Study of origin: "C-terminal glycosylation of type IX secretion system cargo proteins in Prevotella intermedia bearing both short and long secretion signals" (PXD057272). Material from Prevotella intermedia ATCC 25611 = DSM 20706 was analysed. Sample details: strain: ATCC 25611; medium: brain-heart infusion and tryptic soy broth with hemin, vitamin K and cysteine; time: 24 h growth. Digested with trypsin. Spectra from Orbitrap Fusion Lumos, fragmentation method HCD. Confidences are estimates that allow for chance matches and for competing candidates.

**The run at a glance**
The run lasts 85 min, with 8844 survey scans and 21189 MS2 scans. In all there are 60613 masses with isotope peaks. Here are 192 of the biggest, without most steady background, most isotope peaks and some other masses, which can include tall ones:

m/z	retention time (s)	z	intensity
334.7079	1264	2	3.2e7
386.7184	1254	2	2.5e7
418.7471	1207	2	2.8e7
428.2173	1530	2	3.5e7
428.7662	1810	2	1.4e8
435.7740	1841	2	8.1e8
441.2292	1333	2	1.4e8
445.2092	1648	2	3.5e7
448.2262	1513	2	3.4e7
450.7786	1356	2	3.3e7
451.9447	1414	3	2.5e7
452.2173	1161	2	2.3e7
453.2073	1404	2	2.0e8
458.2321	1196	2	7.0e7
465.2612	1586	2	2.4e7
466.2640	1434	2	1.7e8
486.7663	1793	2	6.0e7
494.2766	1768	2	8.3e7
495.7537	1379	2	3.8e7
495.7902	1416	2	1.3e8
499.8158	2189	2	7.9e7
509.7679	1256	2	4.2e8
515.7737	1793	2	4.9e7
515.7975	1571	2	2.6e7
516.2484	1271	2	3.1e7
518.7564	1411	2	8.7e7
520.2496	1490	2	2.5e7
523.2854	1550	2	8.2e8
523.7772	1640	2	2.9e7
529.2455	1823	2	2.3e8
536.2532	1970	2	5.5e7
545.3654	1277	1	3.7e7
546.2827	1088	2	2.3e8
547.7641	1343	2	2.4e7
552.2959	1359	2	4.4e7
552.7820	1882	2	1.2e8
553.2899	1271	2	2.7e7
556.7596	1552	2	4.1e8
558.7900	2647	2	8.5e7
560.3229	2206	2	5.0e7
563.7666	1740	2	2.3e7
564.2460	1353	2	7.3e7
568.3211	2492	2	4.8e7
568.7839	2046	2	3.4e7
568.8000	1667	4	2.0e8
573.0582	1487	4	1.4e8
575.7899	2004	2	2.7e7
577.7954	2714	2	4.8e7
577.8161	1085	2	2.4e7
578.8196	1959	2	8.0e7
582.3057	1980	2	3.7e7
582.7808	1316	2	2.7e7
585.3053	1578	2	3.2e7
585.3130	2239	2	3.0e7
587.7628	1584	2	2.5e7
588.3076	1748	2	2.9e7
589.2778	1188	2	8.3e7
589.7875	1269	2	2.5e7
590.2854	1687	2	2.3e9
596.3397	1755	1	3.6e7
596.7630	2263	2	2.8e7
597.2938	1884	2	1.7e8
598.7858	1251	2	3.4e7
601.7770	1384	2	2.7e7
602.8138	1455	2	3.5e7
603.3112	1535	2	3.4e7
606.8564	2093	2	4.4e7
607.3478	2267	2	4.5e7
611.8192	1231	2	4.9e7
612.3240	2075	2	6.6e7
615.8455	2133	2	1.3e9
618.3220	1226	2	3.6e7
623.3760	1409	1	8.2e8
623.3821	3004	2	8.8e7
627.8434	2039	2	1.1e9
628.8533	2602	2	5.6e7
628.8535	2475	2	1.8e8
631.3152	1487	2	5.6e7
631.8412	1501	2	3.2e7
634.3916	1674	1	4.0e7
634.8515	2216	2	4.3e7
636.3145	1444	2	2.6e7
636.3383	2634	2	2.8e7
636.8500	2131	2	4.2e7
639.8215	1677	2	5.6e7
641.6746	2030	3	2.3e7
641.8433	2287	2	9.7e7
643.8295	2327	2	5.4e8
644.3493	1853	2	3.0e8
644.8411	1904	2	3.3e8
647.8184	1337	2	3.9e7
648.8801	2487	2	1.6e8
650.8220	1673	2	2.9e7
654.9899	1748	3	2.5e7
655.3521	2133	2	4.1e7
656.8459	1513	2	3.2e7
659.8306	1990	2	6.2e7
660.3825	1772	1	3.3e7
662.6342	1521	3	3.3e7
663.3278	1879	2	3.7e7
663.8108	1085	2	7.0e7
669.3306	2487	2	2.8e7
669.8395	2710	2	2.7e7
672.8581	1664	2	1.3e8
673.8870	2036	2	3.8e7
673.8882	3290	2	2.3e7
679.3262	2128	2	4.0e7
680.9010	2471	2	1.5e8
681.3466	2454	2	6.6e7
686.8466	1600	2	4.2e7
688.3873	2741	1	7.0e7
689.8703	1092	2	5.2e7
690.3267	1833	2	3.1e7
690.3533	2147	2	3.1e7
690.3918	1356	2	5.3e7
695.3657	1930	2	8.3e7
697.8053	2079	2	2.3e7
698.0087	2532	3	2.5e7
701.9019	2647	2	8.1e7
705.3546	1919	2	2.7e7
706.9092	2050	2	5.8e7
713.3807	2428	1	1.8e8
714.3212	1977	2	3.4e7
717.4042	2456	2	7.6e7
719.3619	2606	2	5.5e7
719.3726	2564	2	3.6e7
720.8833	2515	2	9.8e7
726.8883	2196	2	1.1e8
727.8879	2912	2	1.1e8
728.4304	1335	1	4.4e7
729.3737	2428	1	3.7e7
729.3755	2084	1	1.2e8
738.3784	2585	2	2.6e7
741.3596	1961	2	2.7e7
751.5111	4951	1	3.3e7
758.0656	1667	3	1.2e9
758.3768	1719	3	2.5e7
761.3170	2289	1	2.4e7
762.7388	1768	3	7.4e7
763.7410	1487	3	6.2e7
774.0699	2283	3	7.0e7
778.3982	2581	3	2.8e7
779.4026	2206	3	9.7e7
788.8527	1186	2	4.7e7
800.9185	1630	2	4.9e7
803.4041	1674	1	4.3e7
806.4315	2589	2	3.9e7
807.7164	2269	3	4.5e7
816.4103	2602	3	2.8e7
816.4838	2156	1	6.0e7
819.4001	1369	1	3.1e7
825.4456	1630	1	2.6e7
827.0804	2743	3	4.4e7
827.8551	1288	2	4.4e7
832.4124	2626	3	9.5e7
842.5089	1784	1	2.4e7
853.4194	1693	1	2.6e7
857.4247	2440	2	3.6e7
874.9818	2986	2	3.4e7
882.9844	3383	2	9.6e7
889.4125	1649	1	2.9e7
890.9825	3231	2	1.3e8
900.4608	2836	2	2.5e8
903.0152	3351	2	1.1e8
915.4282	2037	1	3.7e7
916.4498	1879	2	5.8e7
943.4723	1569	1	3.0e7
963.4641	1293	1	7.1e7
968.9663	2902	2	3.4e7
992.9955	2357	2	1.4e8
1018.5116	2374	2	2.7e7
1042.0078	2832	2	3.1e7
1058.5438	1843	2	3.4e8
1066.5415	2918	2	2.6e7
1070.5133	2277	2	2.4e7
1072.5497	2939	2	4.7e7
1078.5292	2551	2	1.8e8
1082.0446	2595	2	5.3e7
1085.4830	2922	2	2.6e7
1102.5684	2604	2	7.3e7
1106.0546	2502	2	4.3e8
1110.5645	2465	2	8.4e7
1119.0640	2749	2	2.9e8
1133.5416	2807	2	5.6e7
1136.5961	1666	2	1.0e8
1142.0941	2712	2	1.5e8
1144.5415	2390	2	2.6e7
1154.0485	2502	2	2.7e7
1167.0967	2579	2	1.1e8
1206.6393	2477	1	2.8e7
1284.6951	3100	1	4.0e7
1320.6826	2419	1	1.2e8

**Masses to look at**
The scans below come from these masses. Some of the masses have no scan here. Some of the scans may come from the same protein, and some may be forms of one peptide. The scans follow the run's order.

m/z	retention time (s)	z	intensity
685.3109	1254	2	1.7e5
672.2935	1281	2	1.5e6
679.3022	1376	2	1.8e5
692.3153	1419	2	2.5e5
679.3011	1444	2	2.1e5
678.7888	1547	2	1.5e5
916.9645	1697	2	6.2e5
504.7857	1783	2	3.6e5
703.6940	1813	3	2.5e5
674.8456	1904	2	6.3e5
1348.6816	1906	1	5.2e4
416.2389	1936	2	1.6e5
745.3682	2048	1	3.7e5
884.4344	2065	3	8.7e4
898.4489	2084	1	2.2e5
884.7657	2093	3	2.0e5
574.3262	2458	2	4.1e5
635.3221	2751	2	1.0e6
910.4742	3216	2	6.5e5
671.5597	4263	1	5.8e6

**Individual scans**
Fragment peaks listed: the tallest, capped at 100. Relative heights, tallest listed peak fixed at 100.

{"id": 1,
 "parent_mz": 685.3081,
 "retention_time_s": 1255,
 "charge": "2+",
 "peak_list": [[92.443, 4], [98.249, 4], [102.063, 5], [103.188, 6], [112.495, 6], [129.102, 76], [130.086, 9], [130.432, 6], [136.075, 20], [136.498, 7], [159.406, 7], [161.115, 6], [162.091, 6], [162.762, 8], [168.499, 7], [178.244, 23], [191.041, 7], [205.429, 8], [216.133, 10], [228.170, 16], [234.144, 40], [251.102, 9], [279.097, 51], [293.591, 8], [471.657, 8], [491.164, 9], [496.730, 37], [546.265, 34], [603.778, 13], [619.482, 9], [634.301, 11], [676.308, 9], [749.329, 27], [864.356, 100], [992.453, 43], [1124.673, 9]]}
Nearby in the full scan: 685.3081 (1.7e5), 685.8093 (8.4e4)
Sequence: YDVKDDAEAESK
Estimated confidence: confident, 99%
Other possibilities: n/a
Assignments: y8 864.356; y1-H2O 129.102; b2 279.097; y9 992.453; y2 234.144; y9++ 496.730; y10++ 546.265; y7 749.329; Y immonium 136.075; internal VK 228.170; y11++ 603.778; y6 634.301; y2-H2O 216.133; prec-H2O++ 676.308; y1-NH3 130.086; a2 251.102

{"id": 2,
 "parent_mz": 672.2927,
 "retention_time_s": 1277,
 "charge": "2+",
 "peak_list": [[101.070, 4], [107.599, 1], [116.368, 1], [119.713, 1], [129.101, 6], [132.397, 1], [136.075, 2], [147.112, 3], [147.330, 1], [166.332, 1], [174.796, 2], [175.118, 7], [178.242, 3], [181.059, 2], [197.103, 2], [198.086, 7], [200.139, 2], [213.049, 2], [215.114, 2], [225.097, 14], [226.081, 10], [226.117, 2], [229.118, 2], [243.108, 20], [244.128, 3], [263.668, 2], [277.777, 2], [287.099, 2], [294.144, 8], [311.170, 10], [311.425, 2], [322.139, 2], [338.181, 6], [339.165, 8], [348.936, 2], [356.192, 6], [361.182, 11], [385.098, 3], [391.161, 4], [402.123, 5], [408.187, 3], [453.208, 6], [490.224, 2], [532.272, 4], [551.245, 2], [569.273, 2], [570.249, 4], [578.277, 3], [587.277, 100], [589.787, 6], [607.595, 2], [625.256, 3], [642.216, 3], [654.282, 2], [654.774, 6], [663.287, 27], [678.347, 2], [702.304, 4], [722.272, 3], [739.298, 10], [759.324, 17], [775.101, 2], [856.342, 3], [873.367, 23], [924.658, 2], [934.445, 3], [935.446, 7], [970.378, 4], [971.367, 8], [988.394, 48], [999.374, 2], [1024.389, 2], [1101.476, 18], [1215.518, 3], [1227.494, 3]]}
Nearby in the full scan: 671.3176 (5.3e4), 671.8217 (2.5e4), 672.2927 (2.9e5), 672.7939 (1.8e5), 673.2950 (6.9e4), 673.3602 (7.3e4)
Sequence: QNIDNGDPEGER
Estimated confidence: confident, 99%
Other possibilities: n/a
Assignments: y5 587.277; y9 988.394; prec-H2O++ 663.287; y8 873.367; b2 243.108; y10 1101.476; y7 759.324; b2-H2O 225.097; y3 361.182; b2-NH3 226.081; b7-H2O 739.298; y9-NH3 971.367; b3-NH3 339.165; y1 175.118; b3 356.192; b4-H2O 453.208; b3-H2O 338.181; internal DNGD 402.123; y6 702.304; y5-NH3 570.249; a1 101.070; y9-H2O 970.378; y8-NH3 856.342; y11 1215.518; b6-NH3 625.256; y10++ 551.245; y4 490.224; internal DNG 287.099; internal ID 229.118; a2 215.114

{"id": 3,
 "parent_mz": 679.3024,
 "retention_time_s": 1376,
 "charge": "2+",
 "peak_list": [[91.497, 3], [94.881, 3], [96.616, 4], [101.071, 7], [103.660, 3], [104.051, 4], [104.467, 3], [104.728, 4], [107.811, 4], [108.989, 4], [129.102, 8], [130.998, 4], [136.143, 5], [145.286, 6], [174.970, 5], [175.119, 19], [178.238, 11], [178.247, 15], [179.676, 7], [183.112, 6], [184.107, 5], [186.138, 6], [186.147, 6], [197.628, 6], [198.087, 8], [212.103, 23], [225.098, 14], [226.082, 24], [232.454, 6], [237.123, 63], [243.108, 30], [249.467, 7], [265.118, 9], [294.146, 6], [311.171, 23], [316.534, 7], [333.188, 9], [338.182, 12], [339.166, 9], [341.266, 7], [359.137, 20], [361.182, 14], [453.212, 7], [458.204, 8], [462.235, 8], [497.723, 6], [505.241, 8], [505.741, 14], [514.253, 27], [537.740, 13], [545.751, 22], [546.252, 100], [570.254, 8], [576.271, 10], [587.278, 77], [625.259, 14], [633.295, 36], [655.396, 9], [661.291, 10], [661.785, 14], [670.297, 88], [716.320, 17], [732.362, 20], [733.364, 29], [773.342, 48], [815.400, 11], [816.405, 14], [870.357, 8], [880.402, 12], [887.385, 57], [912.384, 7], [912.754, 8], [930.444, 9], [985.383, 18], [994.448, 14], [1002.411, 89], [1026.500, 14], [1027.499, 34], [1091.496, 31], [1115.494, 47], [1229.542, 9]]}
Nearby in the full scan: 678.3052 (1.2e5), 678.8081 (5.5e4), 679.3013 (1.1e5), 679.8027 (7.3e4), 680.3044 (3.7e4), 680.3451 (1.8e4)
Sequence: unassigned

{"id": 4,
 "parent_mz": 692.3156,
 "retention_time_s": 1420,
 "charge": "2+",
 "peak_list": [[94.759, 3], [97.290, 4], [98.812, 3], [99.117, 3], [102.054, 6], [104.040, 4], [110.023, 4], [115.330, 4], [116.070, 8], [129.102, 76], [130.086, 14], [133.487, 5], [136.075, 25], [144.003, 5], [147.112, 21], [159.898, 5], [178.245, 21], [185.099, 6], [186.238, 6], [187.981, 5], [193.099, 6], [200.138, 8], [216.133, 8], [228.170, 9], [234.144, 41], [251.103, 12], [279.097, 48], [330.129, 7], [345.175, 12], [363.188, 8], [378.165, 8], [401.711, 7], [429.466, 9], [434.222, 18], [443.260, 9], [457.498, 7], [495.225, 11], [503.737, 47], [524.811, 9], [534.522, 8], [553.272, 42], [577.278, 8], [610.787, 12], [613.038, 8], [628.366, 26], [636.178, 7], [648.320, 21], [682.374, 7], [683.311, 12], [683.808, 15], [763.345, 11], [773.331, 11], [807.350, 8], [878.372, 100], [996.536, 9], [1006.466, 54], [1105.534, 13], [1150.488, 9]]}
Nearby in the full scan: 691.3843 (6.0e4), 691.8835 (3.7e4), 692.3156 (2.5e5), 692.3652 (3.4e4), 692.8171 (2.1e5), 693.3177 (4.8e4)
Compared with scan 1, the neutral mass is about 14.02 Da heavier. The peaks in common include scan 1's b2 and y2. Shifted by that mass, divided by the ion's charge: scan 1's y6 to 648.320, y7 to 763.345, y8 to 878.372, y9 to 1006.466, y9++ to 503.737.
Sequence: YDVKDDAE[Methyl]AESK
Estimated confidence: fairly confident, 90%
Other possibilities: n/a
Assignments: y8 878.372; y1-H2O 129.102; y9 1006.466; b2 279.097; y9++ 503.737; y10++ 553.272; y2 234.144; Y immonium 136.075; y1 147.112; y6 648.320; y4 434.222; prec-NH3++ 683.808; y1-NH3 130.086; y10 1105.534; y3-H2O 345.175; prec-H2O++ 683.311; y11++ 610.787; a2 251.103; y7 763.345; y9-NH3++ 495.225; b10 1150.488; internal VK 228.170; y2-H2O 216.133; y5 577.278; y3 363.188; b7 807.350; b3 378.165; internal DAE[Methyl] 330.129; E immonium 102.054

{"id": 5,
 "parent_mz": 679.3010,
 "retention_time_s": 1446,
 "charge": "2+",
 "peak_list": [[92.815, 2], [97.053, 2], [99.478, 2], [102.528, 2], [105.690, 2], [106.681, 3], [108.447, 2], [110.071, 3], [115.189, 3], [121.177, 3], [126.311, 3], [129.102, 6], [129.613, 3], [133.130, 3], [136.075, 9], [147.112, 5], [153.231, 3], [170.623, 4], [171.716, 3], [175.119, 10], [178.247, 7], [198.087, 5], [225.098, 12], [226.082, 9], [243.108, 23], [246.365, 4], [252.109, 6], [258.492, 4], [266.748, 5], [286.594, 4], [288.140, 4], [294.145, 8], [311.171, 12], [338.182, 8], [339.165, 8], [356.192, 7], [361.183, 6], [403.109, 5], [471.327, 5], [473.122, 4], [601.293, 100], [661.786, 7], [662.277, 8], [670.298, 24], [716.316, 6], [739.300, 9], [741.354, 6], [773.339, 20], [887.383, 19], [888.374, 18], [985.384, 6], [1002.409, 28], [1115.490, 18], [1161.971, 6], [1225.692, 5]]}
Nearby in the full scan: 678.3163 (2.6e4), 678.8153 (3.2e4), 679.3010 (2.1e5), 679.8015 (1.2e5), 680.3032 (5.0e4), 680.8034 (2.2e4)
Against scan 2, the neutral mass is about 14.02 Da heavier. Recurring here: scan 2's b2, b3, y1 and y3. Moved by the same mass: that scan's y5 to 601.293, y6 to 716.316, y7 to 773.339, y8 to 887.383, y9 to 1002.409.
Sequence: QNIDNGDPE[Methyl]GER
Estimated confidence: fairly confident, 85%
Other possibilities: n/a
Assignments: y5 601.293; y9 1002.409; prec-H2O++ 670.298; b2 243.108; y7 773.339; y8 887.383; y10 1115.490; b2-H2O 225.098; y1 175.119; b2-NH3 226.082; b7-H2O 739.300; b3-H2O 338.182; b3-NH3 339.165; b3 356.192; y9-NH3 985.384; y6 716.316; y3 361.183

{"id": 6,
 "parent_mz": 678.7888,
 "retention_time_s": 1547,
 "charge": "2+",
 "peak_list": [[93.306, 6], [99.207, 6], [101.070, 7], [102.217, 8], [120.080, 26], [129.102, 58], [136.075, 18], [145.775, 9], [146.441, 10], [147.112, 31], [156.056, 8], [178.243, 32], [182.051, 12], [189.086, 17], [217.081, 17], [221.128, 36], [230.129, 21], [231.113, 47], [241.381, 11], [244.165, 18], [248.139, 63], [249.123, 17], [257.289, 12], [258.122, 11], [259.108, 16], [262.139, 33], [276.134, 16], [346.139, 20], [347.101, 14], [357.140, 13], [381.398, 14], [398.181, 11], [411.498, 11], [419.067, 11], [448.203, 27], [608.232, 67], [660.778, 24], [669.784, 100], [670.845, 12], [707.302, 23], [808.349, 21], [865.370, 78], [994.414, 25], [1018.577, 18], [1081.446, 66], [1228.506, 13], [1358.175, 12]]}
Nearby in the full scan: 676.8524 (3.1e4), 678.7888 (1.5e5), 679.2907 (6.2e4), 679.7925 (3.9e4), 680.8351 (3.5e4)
Sequence: QFSEGTVC[Carbamidomethyl]ADDK
Estimated confidence: confident, 99%
Other possibilities: n/a
Assignments: prec-H2O++ 669.784; y8 865.370; y5 608.232; y10 1081.446; a2 248.139; y1-H2O 129.102; y2 262.139; y1 147.112; y4 448.203; F immonium 120.080; y9 994.414; y6 707.302; y7 808.349; b3-NH3 346.139; internal SE-CO 189.086; internal SE 217.081; b2-NH3 259.108; b2 276.134; internal C[Carbamidomethyl]AD 347.101; y11 1228.506; b2-H2O 258.122; a1 101.070

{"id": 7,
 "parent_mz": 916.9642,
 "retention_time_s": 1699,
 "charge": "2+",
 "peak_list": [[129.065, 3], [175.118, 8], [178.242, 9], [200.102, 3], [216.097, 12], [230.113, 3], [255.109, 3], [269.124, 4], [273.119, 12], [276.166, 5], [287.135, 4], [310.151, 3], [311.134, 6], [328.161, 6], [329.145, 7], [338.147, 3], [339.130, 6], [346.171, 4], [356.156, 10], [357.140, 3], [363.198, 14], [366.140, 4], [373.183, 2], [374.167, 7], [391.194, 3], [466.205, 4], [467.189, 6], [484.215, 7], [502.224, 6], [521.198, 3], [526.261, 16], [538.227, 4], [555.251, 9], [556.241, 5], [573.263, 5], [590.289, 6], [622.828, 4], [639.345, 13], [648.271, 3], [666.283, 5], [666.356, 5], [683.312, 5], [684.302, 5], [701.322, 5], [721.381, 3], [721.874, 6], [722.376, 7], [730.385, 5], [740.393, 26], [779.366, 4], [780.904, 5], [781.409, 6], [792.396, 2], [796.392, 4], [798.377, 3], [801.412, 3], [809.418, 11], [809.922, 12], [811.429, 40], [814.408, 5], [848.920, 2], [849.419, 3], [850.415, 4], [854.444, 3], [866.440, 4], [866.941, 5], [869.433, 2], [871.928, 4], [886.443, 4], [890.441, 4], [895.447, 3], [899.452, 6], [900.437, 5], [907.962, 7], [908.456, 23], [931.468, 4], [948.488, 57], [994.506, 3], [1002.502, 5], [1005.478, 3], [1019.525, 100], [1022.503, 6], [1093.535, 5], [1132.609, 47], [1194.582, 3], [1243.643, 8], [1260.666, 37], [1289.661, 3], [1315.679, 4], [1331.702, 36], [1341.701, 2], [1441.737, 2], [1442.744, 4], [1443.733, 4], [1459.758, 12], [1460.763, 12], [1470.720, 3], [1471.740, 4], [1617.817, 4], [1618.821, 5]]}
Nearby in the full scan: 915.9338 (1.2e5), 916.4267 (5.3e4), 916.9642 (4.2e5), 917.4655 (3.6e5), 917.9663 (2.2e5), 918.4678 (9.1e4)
Sequence: TNGTQAQIAHATLYSTR
Estimated confidence: confident, 99%
Other possibilities: n/a
Assignments: y9 1019.525; y8 948.488; y10 1132.609; y7 811.429; y11 1260.666; y12 1331.702; y6 740.393; prec-NH3++ 908.456; y4 526.261; y3 363.198; y5 639.345; y15++ 13C 809.922; b2 216.097; y13 13C 1460.763; y13 1459.758; b3 273.119; y15++ 809.418; b4-H2O 356.156; b6-H2O 555.251; y1 175.118; y11-NH3 1243.643; y6-H2O 722.376; b5-H2O 484.215; prec-H2O++ 907.962; b4 374.167; internal QAQ 328.161; b10 1022.503; y13-NH3++ 721.874; b5 502.224; y14++ 13C 781.409; b8 814.408; b6-NH3 556.241; y12++ 666.356; b6 573.263; b7-H2O 683.312; y2 276.166; y16++ 13C 866.941; y9-NH3 1002.502; b7 701.322; b11 1093.535; y14++ 780.904; y13++ 730.385; b8-H2O 796.392; y13-NH3 1442.744; y8-NH3 931.468; internal GTQ-H2O 269.124; y16++ 866.440; internal GTQ 287.135; y3-NH3 346.171; b13-H2O 1289.661; b14 1470.720; y13-H2O++ 721.381; a10 994.506; b3-H2O 255.109; internal TQ 230.113; internal QA 200.102; b4-NH3 357.140; b10-NH3 1005.478; internal HAT 310.151; b12 1194.582

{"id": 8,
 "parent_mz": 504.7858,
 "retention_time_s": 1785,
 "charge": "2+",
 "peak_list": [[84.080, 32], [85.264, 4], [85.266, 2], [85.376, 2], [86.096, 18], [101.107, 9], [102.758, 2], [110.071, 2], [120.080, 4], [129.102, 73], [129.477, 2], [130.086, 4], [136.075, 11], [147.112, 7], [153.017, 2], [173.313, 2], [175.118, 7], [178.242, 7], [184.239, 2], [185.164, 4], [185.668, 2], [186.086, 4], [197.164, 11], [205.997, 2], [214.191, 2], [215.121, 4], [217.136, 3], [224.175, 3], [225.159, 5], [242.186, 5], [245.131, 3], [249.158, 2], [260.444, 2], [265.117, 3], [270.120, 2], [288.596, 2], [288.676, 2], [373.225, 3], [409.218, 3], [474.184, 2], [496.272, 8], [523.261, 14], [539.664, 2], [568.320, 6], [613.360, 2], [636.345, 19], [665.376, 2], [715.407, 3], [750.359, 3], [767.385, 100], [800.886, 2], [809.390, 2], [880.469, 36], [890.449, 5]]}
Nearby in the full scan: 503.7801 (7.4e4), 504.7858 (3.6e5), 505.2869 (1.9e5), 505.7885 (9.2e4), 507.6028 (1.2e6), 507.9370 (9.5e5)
Sequence: KIMINFSR
Estimated confidence: confident, 99%
Other possibilities: n/a
Assignments: y6 767.385; y7 880.469; K-NH3 immonium 84.080; y5 636.345; L/I immonium 86.096; y4 523.261; a1 101.107; prec-NH3++ 496.272; y1 175.118; b2-NH3 225.159; b2 242.186; F immonium 120.080; internal IM-CO 217.136; y3 409.218; internal IM 245.131; y6-NH3 750.359; b3 373.225; b2-H2O 224.175; a2 214.191

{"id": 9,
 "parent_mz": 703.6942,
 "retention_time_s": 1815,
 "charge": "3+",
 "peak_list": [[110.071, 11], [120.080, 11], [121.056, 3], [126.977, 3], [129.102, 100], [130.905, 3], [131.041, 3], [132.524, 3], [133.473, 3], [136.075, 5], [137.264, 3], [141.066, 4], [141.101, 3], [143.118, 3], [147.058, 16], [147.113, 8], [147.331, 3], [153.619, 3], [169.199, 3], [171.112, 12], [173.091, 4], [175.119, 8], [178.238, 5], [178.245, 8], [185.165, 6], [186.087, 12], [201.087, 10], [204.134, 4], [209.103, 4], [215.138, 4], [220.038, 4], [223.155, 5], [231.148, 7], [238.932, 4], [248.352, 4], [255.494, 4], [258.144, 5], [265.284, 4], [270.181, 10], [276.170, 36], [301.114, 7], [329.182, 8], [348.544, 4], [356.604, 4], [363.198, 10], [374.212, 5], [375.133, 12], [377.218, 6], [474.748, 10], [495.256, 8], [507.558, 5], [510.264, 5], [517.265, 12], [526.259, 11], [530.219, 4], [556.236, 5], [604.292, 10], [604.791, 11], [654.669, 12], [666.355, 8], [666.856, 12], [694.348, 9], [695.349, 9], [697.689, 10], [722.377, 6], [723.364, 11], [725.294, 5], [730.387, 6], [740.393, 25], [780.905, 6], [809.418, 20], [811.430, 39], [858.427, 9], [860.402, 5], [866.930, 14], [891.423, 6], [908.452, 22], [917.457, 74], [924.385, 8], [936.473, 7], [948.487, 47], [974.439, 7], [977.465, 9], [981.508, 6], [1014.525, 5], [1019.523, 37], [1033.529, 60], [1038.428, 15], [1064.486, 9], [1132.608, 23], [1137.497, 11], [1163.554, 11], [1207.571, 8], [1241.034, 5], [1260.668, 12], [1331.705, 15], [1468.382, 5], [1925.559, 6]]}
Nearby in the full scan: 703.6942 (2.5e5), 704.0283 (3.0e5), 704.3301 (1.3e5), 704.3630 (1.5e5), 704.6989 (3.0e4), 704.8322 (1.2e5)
Compared with scan 7, the neutral mass is about 276.15 Da heavier. Recurring here: that scan's y9, y10, y11, y12, y12++, y13++, y14++ and y15++. Shifted by that mass: that scan's b7 to 977.465 (b9 here).
Sequence: FKTN[Deamidated]GTQAQIAHATLYSTR
Estimated confidence: confident, 99%
Other possibilities: n/a
Assignments: b17++ 917.457; y8 948.487; y7 811.430; y9 1019.523; b2 276.170; y6 740.393; y10 1132.608; b17-H2O++ 908.452; y15++ 809.418; y12 1331.705; y16++ 866.930; y12++ 13C 666.856; y18+++ 654.669; y11 1260.668; y6-NH3 723.364; y4 526.259; H immonium 110.071; F immonium 120.080; prec-H2O+++ 697.689; y3 363.198; y8++ 474.748; y16-NH3++ 858.427; b9 977.465; y1 175.119; y12++ 666.355; y6-H2O 722.377; y18++ 981.508; y14++ 780.905; y13++ 730.387; b3 377.218; Y immonium 136.075; y9++ 510.264; internal AT 173.091; internal AH 209.103; internal TL 215.138

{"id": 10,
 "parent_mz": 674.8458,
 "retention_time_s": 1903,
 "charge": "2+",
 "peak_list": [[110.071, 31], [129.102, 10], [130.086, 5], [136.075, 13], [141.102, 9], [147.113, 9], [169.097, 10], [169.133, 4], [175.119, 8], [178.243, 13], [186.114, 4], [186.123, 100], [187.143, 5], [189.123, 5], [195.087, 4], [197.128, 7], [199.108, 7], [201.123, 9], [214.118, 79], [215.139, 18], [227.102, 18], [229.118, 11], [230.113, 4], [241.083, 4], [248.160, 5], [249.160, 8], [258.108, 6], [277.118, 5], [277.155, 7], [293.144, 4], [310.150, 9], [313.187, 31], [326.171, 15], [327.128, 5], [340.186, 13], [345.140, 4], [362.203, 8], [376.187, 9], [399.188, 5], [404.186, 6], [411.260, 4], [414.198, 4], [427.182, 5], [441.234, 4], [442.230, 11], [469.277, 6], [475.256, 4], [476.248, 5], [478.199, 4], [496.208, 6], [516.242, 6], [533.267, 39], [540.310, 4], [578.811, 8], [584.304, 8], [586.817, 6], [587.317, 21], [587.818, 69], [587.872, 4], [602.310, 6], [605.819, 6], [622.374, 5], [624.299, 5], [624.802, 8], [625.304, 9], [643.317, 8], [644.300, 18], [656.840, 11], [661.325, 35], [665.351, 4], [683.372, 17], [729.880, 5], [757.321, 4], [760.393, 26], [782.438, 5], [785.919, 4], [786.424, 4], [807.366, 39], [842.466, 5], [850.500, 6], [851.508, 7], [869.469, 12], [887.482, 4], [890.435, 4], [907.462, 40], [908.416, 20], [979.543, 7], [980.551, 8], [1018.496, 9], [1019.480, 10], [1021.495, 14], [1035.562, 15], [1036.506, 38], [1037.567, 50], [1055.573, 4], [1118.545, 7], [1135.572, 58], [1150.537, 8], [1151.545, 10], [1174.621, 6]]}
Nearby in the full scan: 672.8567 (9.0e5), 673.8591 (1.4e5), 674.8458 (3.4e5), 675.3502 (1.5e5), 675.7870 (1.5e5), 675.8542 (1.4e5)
Sequence: NVVEFVQGNNTK
Estimated confidence: confident, 99%
Other possibilities: n/a
Assignments: a2 186.123; b2 214.118; y10 1135.572; y8 907.462; y5 533.267; y9 1036.506; y6 661.325; b3 313.187; y7 760.393; y6-NH3 644.300; b4 442.230; internal VE 229.118; y1-H2O 129.102; y9-NH3 1019.480; y9-H2O 1018.496; internal VE-CO 201.123; y1 147.113; internal VEF 376.187; y6-H2O 643.317; y3 362.203; y10-NH3 1118.545; y5-NH3 516.242; y4 476.248; y2 248.160; internal EF 277.118; y1-NH3 130.086; y8-NH3 890.435; internal VVEF 475.256

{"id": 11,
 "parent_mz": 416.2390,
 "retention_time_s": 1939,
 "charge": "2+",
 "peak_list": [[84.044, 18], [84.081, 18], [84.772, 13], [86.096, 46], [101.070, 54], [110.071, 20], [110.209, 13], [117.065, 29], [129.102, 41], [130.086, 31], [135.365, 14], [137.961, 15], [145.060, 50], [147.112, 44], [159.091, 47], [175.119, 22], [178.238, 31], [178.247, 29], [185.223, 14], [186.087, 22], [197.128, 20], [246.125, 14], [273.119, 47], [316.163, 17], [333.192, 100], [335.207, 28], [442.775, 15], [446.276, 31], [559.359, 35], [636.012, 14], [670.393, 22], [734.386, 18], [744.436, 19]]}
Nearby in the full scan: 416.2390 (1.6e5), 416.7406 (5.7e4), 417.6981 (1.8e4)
Sequence: SGQLLWK
Estimated confidence: confident, 99%
Other possibilities: n/a
Assignments: y2 333.192; Q immonium 101.070; b2 145.060; W immonium 159.091; b3 273.119; L/I immonium 86.096; y1 147.112; y1-H2O 129.102; y4 559.359; y1-NH3 130.086; y3 446.276; a2 117.065; internal GQ 186.087; y5-NH3 670.393; y6 744.436; K-NH3 immonium 84.081; Q-NH3 immonium 84.044; y2-NH3 316.163

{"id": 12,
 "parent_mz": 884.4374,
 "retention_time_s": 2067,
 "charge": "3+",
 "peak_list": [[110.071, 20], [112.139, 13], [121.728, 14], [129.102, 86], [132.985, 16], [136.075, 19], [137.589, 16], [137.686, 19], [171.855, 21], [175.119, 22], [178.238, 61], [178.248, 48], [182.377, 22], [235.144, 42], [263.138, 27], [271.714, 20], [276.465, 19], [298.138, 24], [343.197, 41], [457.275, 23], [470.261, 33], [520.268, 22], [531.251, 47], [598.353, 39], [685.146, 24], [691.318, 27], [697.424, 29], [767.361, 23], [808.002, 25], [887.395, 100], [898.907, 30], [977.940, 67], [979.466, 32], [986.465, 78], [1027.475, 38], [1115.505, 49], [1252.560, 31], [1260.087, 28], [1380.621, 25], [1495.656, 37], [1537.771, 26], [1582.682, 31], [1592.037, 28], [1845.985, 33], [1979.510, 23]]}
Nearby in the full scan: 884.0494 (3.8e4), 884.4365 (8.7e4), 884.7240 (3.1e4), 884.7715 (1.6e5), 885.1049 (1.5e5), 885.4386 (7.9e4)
Sequence: KVDAALVSATLSDGAHEVANGNPSGDR
Estimated confidence: confident, 99%
Other possibilities: n/a
Assignments: y9 887.395; y10 986.465; y20++ 977.940; y11 1115.505; y5 531.251; b3 343.197; b6 598.353; y21++ 1027.475; y15 1495.656; b10-NH3++ 470.261; y12 1252.560; y16 1582.682; y18++ 898.907; b7 697.424; y14 1380.621; y1 175.119; H immonium 110.071

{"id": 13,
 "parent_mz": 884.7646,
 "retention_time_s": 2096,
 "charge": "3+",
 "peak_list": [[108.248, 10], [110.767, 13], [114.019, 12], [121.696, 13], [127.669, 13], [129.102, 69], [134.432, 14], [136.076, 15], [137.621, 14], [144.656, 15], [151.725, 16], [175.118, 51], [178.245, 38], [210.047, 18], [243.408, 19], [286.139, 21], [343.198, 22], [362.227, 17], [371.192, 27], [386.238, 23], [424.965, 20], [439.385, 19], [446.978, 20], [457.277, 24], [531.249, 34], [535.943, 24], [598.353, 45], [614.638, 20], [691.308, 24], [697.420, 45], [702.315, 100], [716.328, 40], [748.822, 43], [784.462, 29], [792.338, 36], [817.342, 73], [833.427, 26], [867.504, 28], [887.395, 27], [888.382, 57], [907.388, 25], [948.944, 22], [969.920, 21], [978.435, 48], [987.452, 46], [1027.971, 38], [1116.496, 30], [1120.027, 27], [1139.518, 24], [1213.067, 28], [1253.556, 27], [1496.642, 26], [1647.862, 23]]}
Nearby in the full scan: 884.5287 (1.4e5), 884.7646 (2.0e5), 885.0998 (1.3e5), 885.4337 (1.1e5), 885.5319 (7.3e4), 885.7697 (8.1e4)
Relative to scan 12, this peptide measures about 0.98 Da heavier. Recurring here: that scan's b3, b6, b7, y1 and y5. Shifted by that mass: that scan's y9 to 888.382, y10 to 987.452, y11 to 1116.496, y12 to 1253.556, y15 to 1496.642.
Sequence: KVDAALVSATLSDGAHEVAN[Deamidated]GNPSGDR
Estimated confidence: confident, 99%
Other possibilities: n/a
Assignments: y7 702.315; y8 817.342; y9 888.382; y1 175.118; y20++ 978.435; y10 987.452; b7 697.420; b6 598.353; y15++ 748.822; y21++ 1027.971; y16++ 792.338; y5 531.249; y11 1116.496; b8 784.462; y25++ 1213.067; y12 1253.556; y23++ 1120.027; internal DAAL 371.192; b17++ 833.427; y15 1496.642; y14++ 691.308; b17-H2O 1647.862; b3 343.198; y20-NH3++ 969.920; internal VDA 286.139

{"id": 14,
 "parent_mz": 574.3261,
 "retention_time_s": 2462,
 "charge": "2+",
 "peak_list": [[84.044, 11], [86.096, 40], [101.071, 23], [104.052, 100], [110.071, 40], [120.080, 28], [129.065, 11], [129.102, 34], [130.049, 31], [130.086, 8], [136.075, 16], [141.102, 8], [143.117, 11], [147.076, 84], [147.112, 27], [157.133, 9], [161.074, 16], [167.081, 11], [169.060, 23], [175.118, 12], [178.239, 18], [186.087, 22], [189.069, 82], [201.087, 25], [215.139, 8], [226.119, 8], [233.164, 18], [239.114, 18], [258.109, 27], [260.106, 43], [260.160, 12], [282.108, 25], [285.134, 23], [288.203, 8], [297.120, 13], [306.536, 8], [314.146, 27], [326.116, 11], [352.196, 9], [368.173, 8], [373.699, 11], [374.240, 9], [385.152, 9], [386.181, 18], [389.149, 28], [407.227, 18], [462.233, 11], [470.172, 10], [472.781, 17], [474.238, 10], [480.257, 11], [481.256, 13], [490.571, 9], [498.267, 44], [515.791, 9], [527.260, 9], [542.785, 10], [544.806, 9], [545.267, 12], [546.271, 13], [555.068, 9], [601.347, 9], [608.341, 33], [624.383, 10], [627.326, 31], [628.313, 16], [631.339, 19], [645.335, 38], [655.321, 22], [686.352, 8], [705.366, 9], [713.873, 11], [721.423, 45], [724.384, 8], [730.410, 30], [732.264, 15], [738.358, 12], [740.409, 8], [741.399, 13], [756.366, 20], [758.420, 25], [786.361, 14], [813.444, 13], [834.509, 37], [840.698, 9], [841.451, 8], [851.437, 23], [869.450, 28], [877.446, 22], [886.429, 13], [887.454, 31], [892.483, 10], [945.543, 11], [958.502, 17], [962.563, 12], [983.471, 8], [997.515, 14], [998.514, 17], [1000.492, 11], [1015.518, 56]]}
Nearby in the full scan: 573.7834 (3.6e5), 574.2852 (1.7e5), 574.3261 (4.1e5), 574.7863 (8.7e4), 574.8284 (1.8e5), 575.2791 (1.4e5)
Sequence: GQQILSFNIK
Estimated confidence: confident, 99%
Other possibilities: n/a
Assignments: y6 721.423; L/I immonium 86.096; y7 834.509; y1-H2O 129.102; y5 608.341; F immonium 120.080; b3 314.146; y1 147.112; Q immonium 101.071; b2-NH3 169.060; b2 186.087; y8-H2O++ 472.781; b3-NH3 297.120; y8 962.563; y8-NH3 945.543; Q-NH3 immonium 84.044; y3 374.240; y1-NH3 130.086

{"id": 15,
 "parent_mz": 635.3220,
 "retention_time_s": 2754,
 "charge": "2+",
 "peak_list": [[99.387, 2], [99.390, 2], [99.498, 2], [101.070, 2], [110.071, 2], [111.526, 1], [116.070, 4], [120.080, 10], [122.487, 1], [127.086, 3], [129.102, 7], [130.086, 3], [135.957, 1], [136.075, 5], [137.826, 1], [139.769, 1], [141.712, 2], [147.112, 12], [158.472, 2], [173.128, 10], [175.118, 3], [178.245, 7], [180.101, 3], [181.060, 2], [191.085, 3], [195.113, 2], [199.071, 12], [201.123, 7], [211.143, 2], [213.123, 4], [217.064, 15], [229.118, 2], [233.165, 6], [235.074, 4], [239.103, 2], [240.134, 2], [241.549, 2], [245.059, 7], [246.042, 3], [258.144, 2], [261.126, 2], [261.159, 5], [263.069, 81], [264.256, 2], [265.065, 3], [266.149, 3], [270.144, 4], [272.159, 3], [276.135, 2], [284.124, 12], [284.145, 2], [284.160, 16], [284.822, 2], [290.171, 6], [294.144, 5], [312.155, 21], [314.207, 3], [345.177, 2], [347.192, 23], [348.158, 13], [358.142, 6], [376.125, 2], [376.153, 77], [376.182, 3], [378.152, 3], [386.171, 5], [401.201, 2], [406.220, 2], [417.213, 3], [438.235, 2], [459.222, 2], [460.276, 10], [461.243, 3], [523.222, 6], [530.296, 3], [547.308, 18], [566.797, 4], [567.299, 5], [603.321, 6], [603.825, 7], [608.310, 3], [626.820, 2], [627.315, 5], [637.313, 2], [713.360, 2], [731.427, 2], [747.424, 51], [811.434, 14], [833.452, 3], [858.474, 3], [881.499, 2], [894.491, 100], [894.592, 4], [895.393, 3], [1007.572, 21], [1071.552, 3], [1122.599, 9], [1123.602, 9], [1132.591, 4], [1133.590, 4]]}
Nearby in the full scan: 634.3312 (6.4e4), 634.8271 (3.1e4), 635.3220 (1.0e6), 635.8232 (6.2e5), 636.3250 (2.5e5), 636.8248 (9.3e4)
Sequence: M[Oxidation]DIFLSSLGE[Methyl]K
Estimated confidence: fairly confident, 90%
Other possibilities: n/a
Assignments: y8 894.491; b2 263.069; b3 376.153; y7 747.424; y3 347.192; y9 1007.572; b3-CH4SO 312.155; y5 547.308; a3 348.158; b2-CH4SO 199.071; y1 147.112; internal LS-CO 173.128; y4 460.276; F immonium 120.080; y10 13C 1123.602; y10 1122.599; b2-H2O 245.059; prec-CH4SO++ 13C 603.825; y1-H2O 129.102; internal LS 201.123; y2 290.171; b4 523.222; prec-CH4SO++ 603.321; internal IF-CO 233.165; b3-H2O 358.142; internal IF 261.159; a2 235.074; y2-H2O 272.159; y1-NH3 130.086; b4-CH4SO 459.222; internal SLG 258.144; internal SLG-H2O 240.134; internal SSLG 345.177; internal SLGE[Methyl] 401.201; internal DI 229.118

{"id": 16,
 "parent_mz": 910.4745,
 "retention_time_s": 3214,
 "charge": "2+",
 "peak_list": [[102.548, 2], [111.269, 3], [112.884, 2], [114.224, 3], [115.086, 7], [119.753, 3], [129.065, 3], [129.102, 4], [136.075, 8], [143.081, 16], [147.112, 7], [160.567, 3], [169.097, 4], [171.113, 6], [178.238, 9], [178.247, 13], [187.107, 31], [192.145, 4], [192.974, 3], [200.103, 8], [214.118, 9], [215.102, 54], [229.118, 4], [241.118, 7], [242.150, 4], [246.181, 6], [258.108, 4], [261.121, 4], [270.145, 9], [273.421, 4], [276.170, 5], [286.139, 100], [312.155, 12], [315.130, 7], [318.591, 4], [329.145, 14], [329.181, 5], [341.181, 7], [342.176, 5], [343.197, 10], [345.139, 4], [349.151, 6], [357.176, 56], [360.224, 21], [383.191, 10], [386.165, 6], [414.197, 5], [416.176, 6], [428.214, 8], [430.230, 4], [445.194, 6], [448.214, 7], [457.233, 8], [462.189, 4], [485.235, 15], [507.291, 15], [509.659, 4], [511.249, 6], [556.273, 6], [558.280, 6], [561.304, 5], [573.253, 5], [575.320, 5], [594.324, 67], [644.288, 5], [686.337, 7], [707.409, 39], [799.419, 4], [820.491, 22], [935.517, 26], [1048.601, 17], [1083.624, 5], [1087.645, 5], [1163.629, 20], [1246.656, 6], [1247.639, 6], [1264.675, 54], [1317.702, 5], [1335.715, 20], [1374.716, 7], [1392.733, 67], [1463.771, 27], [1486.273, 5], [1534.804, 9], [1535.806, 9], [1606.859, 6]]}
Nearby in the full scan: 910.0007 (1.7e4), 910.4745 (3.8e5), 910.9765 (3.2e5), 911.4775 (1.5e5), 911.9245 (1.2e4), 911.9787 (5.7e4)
Sequence: DVAAAGATDLDIISFNVK
Estimated confidence: confident, 99%
Other possibilities: n/a
Assignments: b3 286.139; y13 1392.733; y5 594.324; b4 357.176; y11 1264.675; b2 215.102; y6 707.409; a2 187.107; y14 1463.771; y8 935.517; y7 820.491; y3 360.224; y12 1335.715; y10 1163.629; y9 1048.601; internal AA 143.081; b6 485.235; y4 507.291; y3-NH3 343.197; y15 13C 1535.806; internal NV 214.118; y15 1534.804; internal AAG 200.103; b5 428.214; y13-H2O 1374.716; y1 147.112; internal AA-CO 115.086; internal VA 171.113; y2 246.181; y11-H2O 1246.656; internal SFN 349.151; internal TDLD 445.194; y11-NH3 1247.639; b7 556.273; y12-H2O 1317.702; a4 329.181; internal VAA 242.150; internal DL 229.118; internal GATD 345.139; y1-H2O 129.102; internal AG 129.065

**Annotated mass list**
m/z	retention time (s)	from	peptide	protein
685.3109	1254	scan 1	YDVKDDAEAESK	Secretion protein (A0A2M8TN62)
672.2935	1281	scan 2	QNIDNGDPEGER	Secretion protein (A0A2M8TN62)
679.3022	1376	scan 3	unassigned	-
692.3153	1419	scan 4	YDVKDDAE[Methyl]AESK	Secretion protein (A0A2M8TN62)
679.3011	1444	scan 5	QNIDNGDPE[Methyl]GER	Secretion protein (A0A2M8TN62)
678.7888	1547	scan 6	QFSEGTVC[Carbamidomethyl]ADDK	Secretion protein (A0A2M8TN62)
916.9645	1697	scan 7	TNGTQAQIAHATLYSTR	Secretion protein (A0A2M8TN62)
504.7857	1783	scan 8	KIMINFSR	Secretion protein (A0A2M8TN62)
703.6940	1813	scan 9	FKTN[Deamidated]GTQAQIAHATLYSTR	Secretion protein (A0A2M8TN62)
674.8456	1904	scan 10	NVVEFVQGNNTK	Secretion protein (A0A2M8TN62)
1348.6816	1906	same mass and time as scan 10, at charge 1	NVVEFVQGNNTK	Secretion protein (A0A2M8TN62)
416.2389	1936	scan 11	SGQLLWK	Secretion protein (A0A2M8TN62)
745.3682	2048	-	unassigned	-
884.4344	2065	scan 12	KVDAALVSATLSDGAHEVANGNPSGDR	Secretion protein (A0A2M8TN62)
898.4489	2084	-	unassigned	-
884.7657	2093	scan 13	KVDAALVSATLSDGAHEVAN[Deamidated]GNPSGDR	Secretion protein (A0A2M8TN62)
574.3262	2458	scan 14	GQQILSFNIK	Secretion protein (A0A2M8TN62)
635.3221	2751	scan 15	M[Oxidation]DIFLSSLGE[Methyl]K	Secretion protein (A0A2M8TN62)
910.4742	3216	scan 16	DVAAAGATDLDIISFNVK	Secretion protein (A0A2M8TN62)
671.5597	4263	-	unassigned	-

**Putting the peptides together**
- Scans 1, 2, 4, 5, 6, 7, 8, 9, 10, 11, 12, 13, 14, 15 and 16: 12 peptides of Secretion protein (CTM59_04535, A0A2M8TN62). These scans cover residues 89-99, 174-195, 210-228, 280-306, 310-321, 360-367, 393-399, 466-483, 561-572 and 587-598 of its 1891 residues.